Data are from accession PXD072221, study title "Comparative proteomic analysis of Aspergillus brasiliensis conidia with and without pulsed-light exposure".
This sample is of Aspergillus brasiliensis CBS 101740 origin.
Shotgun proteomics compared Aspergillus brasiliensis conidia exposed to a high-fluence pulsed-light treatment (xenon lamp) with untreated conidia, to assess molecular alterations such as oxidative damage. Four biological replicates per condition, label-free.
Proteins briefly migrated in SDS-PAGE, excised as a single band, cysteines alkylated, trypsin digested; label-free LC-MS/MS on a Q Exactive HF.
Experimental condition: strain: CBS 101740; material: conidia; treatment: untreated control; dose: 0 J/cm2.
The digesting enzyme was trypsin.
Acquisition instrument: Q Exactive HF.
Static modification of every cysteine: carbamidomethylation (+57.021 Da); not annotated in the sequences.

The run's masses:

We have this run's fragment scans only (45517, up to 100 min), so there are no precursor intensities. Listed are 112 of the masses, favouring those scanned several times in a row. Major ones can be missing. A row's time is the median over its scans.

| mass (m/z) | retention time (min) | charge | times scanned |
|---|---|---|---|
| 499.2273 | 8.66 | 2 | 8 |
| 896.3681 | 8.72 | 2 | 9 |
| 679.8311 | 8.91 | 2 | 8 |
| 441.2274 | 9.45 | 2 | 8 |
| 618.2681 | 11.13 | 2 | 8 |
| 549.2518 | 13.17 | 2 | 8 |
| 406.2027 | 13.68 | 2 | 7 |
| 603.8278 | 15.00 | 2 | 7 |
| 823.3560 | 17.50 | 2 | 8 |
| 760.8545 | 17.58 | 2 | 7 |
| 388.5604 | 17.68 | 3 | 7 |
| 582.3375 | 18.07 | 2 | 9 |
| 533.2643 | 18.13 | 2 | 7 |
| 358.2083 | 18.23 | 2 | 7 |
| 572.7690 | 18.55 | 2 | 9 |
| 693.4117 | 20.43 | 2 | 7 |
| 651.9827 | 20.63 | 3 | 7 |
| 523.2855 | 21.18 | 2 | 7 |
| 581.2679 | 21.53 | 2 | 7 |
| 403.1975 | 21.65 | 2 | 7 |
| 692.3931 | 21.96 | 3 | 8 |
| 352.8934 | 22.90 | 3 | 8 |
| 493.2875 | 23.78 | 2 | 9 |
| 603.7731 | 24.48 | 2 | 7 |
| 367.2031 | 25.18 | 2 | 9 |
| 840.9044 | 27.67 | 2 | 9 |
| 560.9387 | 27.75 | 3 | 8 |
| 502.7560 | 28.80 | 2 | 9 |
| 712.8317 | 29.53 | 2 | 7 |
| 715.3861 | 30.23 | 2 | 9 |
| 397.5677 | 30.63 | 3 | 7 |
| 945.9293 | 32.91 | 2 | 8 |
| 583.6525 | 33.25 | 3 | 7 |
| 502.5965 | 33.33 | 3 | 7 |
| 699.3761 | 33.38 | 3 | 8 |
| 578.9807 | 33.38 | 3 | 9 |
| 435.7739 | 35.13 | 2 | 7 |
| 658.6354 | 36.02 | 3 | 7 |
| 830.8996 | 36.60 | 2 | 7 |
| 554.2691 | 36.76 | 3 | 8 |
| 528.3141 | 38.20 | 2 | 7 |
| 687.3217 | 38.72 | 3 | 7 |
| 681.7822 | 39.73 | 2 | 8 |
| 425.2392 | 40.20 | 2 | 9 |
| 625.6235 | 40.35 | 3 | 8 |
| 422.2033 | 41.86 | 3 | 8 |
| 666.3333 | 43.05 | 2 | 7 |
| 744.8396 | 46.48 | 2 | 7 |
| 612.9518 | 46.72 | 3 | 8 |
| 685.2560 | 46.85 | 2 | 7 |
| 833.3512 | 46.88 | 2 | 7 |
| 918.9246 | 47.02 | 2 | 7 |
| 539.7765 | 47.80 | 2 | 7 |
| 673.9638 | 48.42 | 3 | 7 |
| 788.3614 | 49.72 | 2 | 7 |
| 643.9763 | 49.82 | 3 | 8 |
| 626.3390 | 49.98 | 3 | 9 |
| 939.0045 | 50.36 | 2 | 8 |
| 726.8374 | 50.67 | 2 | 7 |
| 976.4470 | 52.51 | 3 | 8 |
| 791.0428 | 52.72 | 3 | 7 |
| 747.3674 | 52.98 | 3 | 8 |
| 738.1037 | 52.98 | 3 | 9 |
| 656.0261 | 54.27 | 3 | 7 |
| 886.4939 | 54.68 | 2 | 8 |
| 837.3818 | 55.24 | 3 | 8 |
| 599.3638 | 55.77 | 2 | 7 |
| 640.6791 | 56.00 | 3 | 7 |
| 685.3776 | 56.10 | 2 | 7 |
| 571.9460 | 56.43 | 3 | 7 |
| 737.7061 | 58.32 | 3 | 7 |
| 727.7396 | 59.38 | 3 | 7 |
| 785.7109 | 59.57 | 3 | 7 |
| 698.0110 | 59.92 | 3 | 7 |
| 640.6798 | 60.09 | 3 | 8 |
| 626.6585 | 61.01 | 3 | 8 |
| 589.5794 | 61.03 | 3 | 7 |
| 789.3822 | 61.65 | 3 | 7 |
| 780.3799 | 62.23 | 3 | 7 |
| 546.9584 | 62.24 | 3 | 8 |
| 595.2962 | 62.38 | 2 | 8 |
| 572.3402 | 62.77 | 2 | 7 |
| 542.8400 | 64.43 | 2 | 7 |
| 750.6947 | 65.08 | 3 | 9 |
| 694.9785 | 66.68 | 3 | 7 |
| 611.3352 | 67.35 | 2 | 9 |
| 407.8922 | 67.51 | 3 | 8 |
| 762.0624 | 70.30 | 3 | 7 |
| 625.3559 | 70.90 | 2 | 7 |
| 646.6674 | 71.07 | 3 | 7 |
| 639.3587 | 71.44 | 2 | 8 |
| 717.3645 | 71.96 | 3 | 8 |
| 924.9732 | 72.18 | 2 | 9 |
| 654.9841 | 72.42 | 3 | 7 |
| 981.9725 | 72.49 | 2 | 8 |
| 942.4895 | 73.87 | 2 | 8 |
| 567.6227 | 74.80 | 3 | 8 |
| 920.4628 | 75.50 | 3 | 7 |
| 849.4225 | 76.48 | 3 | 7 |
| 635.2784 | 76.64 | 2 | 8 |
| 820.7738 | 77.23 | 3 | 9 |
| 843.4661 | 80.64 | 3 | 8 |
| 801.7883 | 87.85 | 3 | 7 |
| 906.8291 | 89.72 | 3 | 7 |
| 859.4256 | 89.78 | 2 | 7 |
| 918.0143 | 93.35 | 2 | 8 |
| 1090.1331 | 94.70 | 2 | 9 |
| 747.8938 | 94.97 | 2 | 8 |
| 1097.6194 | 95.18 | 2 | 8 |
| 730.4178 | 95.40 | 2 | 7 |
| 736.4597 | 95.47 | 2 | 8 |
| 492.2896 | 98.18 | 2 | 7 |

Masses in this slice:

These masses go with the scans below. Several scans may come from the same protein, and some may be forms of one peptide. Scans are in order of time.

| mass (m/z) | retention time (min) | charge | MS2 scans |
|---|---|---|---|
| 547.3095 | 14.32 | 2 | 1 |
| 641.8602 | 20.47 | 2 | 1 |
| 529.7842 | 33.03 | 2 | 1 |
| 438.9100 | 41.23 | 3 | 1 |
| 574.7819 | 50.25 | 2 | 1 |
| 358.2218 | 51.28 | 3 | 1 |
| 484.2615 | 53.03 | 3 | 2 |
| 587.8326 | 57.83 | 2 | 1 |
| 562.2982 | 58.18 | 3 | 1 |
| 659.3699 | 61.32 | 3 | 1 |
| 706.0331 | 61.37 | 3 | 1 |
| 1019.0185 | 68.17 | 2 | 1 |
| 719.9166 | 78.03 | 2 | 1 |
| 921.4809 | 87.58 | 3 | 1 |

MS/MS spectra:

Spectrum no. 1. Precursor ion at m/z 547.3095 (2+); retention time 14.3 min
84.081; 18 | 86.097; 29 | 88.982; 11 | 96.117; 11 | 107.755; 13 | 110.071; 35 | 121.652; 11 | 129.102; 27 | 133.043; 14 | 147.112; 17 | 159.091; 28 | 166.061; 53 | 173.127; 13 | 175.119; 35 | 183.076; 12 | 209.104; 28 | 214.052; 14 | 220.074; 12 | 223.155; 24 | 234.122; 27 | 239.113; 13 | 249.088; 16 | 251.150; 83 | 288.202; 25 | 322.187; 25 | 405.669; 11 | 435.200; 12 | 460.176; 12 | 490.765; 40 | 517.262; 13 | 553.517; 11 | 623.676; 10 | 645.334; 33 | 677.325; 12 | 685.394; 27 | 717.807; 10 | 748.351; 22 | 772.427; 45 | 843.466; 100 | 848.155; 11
Peaks accounted for: imm. L/I = 86.097, imm. H = 110.071, y(1) = 175.119, int. HA = 209.104, a(2) = 223.155, b(2) = 251.150, y(2) = 288.202, b(3) = 322.187, y(9)^2+ = 490.765, y(6) = 685.394, y(7) = 772.427, y(8) = 843.466
Call: IHASPSNVIR
Confidence: 99%
Source protein: Carrier domain-containing protein (ASPBRDRAFT_145702, A0A1L9UYG6)

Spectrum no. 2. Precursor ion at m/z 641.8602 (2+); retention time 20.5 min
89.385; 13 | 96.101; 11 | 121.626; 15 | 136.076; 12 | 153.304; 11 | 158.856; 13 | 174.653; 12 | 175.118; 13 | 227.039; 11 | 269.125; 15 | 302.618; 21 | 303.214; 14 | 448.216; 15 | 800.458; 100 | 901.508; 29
Peaks accounted for: y(1) = 175.118, b(3) = 269.125, y(2) = 303.214, y(7) = 800.458, y(8) = 901.508
Call: GPNLTPISAEKR
Confidence: 90%
Source protein: Carrier domain-containing protein (ASPBRDRAFT_145702, A0A1L9UYG6)

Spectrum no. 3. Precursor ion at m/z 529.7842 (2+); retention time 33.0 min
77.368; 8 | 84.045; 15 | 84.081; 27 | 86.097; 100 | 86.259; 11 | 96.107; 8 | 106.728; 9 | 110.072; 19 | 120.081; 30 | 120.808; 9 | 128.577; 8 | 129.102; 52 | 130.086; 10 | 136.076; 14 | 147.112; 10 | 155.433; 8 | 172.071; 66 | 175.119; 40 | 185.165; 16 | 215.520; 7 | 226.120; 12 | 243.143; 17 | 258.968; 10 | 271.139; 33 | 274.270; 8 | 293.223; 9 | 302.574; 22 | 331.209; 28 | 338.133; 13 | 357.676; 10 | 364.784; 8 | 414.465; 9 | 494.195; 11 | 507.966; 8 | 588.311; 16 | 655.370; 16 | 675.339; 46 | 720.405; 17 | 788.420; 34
Peaks accounted for: imm. L/I = 86.097, b(2) = 172.071, y(1) = 175.119, a(3) = 243.143, b(3) = 271.139, y(3) = 331.209, y(6) = 588.311, y(7) = 675.339, y(8) = 788.420
Call: GNVLSAADVGR
Confidence: 99%
Source protein: Carrier domain-containing protein (ASPBRDRAFT_145702, A0A1L9UYG6)

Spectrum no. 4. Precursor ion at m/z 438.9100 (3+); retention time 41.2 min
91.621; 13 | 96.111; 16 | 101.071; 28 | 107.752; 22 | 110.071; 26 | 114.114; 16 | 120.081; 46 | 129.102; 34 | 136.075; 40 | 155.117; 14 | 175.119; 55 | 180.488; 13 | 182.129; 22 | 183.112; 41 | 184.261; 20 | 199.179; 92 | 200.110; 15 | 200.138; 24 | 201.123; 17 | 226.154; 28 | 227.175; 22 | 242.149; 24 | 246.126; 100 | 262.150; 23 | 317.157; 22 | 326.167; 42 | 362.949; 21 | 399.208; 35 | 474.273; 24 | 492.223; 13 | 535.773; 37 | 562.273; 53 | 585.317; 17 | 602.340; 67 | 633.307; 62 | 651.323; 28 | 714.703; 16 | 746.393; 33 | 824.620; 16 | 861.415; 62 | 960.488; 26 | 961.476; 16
Peaks accounted for: imm. Q = 101.071, imm. H = 110.071, imm. Y = 136.075, y(1) = 175.119, a(2) = 199.179, y(3)^2+ = 200.110, b(2) = 227.175, int. LQ = 242.149, y(2) = 262.150, y(5)^2+ = 317.157, y(3) = 399.208, y(9)-18^2+ = 535.773, y(4) = 562.273, y(5) = 633.307, y(6) = 746.393, y(7) = 861.415, y(8) = 960.488
Call: LLQVDLAYHSR
Confidence: 99%
Source protein: Carrier domain-containing protein (ASPBRDRAFT_145702, A0A1L9UYG6)

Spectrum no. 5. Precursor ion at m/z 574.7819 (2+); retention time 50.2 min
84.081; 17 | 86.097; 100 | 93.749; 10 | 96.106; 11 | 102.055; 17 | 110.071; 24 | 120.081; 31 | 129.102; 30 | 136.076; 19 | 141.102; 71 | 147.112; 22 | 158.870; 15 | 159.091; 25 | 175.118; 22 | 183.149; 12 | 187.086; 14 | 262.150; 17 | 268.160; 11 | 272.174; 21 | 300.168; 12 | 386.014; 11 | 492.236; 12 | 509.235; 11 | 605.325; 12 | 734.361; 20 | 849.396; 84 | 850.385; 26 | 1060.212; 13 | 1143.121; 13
Peaks accounted for: imm. L/I = 86.097, imm. E = 102.055, imm. W = 159.091, y(1) = 175.118, y(2) = 262.150, a(2) = 272.174, b(2) = 300.168, y(4) = 492.236, y(8)-18^2+ = 509.235, y(5) = 605.325, y(6) = 734.361, y(7) = 849.396
Call: LWDELTESR
Confidence: 99%
Source protein: Carrier domain-containing protein (ASPBRDRAFT_145702, A0A1L9UYG6)

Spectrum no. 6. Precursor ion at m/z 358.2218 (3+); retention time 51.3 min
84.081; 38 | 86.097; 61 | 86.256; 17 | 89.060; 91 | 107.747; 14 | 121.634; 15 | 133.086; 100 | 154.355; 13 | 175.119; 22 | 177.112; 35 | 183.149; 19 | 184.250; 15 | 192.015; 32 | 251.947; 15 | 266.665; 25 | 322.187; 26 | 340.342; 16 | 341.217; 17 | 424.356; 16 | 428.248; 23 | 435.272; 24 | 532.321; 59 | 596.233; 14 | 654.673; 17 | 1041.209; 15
Peaks accounted for: imm. K-17 = 84.081, imm. L/I = 86.097, y(1) = 175.119, y(4)^2+ = 266.665, y(2) = 322.187, b(4) = 428.248, y(3) = 435.272, y(4) = 532.321
Call: KEGLLPLFR
Confidence: 99%
Source protein: Carrier domain-containing protein (ASPBRDRAFT_145702, A0A1L9UYG6)

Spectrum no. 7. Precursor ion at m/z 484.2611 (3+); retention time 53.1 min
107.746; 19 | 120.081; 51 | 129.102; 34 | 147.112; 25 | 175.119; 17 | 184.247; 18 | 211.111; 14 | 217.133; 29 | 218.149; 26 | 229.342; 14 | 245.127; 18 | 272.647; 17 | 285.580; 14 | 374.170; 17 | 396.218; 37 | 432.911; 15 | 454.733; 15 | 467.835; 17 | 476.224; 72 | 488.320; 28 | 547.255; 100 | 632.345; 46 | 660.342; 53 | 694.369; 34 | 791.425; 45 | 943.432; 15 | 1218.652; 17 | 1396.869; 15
Peaks accounted for: imm. F = 120.081, y(1)-18 = 129.102, y(1) = 147.112, int. PF-28 = 217.133, y(2) = 218.149, int. PF = 245.127, int. PFE = 374.170, y(7)^2+ = 396.218, b(4) = 476.224, b(5) = 547.255, a(6) = 632.345, b(6) = 660.342, y(6) = 694.369, y(7) = 791.425
Call: FRGDALPFESLAK
Confidence: 99%
Source protein: Carrier domain-containing protein (ASPBRDRAFT_145702, A0A1L9UYG6)

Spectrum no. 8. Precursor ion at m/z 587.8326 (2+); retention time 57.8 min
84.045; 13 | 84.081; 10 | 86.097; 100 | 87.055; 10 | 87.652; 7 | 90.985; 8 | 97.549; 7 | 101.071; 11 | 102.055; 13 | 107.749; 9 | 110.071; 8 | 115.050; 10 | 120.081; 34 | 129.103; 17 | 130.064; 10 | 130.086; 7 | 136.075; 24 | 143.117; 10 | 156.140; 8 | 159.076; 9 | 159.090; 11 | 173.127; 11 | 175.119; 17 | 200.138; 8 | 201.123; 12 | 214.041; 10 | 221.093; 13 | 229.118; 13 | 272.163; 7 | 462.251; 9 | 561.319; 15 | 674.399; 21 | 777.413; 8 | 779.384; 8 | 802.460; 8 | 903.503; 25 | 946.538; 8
Peaks accounted for: imm. Q-17 = 84.045, imm. L/I = 86.097, imm. Q = 101.071, b(2) = 159.076, y(1) = 175.119, b(3) = 272.163, y(4) = 462.251, y(5) = 561.319, y(6) = 674.399, y(7) = 802.460, y(8) = 903.503
Call: TGITQLVVGMR
Confidence: 99%
Source protein: Carrier domain-containing protein (ASPBRDRAFT_145702, A0A1L9UYG6)

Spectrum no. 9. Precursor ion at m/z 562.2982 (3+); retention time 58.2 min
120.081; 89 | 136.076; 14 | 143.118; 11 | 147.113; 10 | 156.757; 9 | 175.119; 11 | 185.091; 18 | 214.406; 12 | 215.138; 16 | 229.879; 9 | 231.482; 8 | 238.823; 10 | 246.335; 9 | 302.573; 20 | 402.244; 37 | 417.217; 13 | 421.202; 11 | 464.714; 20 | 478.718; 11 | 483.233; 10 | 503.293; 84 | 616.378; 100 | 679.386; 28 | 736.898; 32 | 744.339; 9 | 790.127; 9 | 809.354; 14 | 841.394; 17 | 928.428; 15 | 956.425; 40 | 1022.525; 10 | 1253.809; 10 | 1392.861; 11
Peaks accounted for: imm. F = 120.081, y(1) = 175.119, a(2) = 185.091, int. LT = 215.138, y(4) = 402.244, b(8)^2+ = 478.718, int. PDNR = 483.233, y(5) = 503.293, y(6) = 616.378, y(12)^2+ = 679.386, y(13)^2+ = 736.898, b(7) = 809.354, a(8) = 928.428, b(8) = 956.425
Call: DPDNRPNFILTGIGR
Confidence: 99%
Source protein: Carrier domain-containing protein (ASPBRDRAFT_145702, A0A1L9UYG6)

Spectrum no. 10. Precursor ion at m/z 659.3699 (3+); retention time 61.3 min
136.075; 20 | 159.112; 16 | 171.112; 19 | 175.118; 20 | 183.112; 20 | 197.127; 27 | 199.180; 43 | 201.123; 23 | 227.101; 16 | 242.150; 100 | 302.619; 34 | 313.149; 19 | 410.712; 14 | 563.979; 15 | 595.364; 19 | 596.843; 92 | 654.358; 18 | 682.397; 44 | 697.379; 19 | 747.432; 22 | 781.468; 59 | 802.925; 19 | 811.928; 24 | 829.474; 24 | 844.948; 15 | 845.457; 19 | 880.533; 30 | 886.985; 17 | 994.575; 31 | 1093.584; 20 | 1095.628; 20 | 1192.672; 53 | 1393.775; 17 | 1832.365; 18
Peaks accounted for: int. GL = 171.112, y(1) = 175.118, b(3) = 242.150, int. NPT = 313.149, y(5) = 595.364, y(11)^2+ = 596.843, y(6) = 682.397, y(13)^2+ = 697.379, y(7) = 781.468, y(15)-17^2+ = 802.925, b(17)^2+ = 844.948, b(17)^2+ 13C = 845.457, y(8) = 880.533, y(9) = 994.575, y(10) = 1095.628, y(11) = 1192.672
Call: GALIEVSNPTNVVSHGLLR
Confidence: 99%
Source protein: Carrier domain-containing protein (ASPBRDRAFT_145702, A0A1L9UYG6)

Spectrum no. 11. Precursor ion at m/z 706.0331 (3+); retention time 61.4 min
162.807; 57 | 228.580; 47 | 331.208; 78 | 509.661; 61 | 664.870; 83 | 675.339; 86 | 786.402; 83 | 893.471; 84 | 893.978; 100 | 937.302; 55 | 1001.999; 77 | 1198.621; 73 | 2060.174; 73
Peaks accounted for: y(3) = 331.208, y(7) = 675.339, y(15)^2+ = 786.402, y(17)^2+ = 893.471, y(17)^2+ 13C = 893.978, y(19)^2+ = 1001.999
Call: LGCTIEDIRGNVLSAADVGR
Confidence: 90%
Source protein: Carrier domain-containing protein (ASPBRDRAFT_145702, A0A1L9UYG6)

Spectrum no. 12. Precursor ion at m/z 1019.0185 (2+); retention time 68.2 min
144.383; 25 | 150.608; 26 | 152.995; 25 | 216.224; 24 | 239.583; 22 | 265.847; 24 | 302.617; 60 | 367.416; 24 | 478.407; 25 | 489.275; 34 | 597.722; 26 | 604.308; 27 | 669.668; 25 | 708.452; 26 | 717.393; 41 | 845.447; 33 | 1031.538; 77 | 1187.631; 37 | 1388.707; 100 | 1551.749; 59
Peaks accounted for: y(4) = 489.275, y(5) = 604.308, y(6) = 717.393, y(7) = 845.447, y(9) = 1031.538, y(11) = 1187.631, y(13) = 1388.707, y(14) = 1551.749
Call: TVGDLYNSGVSVQLDSLNR
Confidence: 90%
Source protein: Carrier domain-containing protein (ASPBRDRAFT_145702, A0A1L9UYG6)

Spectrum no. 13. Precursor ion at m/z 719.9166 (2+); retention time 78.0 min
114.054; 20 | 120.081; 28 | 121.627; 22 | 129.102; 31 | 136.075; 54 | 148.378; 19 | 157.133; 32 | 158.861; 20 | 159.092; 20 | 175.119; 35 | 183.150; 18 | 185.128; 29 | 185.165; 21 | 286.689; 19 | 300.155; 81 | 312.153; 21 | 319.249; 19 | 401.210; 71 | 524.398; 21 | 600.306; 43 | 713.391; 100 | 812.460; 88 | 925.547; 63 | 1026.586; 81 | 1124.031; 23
Peaks accounted for: a(2) = 157.133, y(1) = 175.119, b(2) = 185.128, b(3) = 300.155, y(3) = 401.210, y(5) = 600.306, y(6) = 713.391, y(7) = 812.460, y(8) = 925.547, y(9) = 1026.586
Call: ALDLTLVLAQPER
Confidence: 99%
Source protein: Carrier domain-containing protein (ASPBRDRAFT_145702, A0A1L9UYG6)

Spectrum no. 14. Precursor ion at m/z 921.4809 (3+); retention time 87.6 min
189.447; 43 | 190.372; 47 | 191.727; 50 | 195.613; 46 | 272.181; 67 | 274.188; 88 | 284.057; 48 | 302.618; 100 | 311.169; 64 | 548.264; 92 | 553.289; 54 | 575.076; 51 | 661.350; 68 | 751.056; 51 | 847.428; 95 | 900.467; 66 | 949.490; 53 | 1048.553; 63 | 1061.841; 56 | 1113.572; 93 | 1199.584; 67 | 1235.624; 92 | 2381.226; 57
Peaks accounted for: y(6) = 548.264, y(7) = 661.350, y(8) = 847.428, y(12) = 1235.624
Call: TPFLNVVEVN[+0.9840]LTQASTSLWLGGAESK
Confidence: 25%
Next best: TPFLNVVEVNLTQ[+0.9840]ASTSLWLGGAESK (prob. 15%); TPFLNVVEVNLTQASTSLWLGGAESK as its M+1 isotope (prob. 10%)
Deamidation and a 13C precursor both add about 1 Da.
Source protein: Carrier domain-containing protein (ASPBRDRAFT_145702, A0A1L9UYG6), if the peptide is right

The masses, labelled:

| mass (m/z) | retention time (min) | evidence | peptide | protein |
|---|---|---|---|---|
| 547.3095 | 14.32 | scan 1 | IHASPSNVIR | Carrier domain-containing protein (A0A1L9UYG6) |
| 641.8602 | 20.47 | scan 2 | GPNLTPISAEKR | Carrier domain-containing protein (A0A1L9UYG6) |
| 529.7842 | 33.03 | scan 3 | GNVLSAADVGR | Carrier domain-containing protein (A0A1L9UYG6) |
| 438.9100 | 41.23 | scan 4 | LLQVDLAYHSR | Carrier domain-containing protein (A0A1L9UYG6) |
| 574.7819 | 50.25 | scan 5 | LWDELTESR | Carrier domain-containing protein (A0A1L9UYG6) |
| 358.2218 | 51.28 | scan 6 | KEGLLPLFR | Carrier domain-containing protein (A0A1L9UYG6) |
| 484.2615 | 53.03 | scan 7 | FRGDALPFESLAK | Carrier domain-containing protein (A0A1L9UYG6) |
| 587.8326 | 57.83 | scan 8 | TGITQLVVGMR | Carrier domain-containing protein (A0A1L9UYG6) |
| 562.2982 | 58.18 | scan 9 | DPDNRPNFILTGIGR | Carrier domain-containing protein (A0A1L9UYG6) |
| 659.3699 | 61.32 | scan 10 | GALIEVSNPTNVVSHGLLR | Carrier domain-containing protein (A0A1L9UYG6) |
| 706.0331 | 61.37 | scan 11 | LGCTIEDIRGNVLSAADVGR | Carrier domain-containing protein (A0A1L9UYG6) |
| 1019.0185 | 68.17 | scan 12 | TVGDLYNSGVSVQLDSLNR | Carrier domain-containing protein (A0A1L9UYG6) |
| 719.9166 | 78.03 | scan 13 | ALDLTLVLAQPER | Carrier domain-containing protein (A0A1L9UYG6) |
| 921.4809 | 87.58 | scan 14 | TPFLNVVEVN[+0.9840]LTQASTSLWLGGAESK (only a guess) | Carrier domain-containing protein (A0A1L9UYG6), if the peptide is right |

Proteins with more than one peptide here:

- Scans 1, 2, 3, 4, 5, 6, 7, 8, 9, 10, 11, 12 and 13: 13 peptides of Carrier domain-containing protein (ASPBRDRAFT_145702, A0A1L9UYG6). These scans cover residues 137-151, 593-601, 737-747, 857-884, 1440-1451, 1458-1470, 1533-1551, 1737-1746, 1903-1915, 2039-2058 and 2214-2224 of its 2359 residues. Scan 14 may belong here too.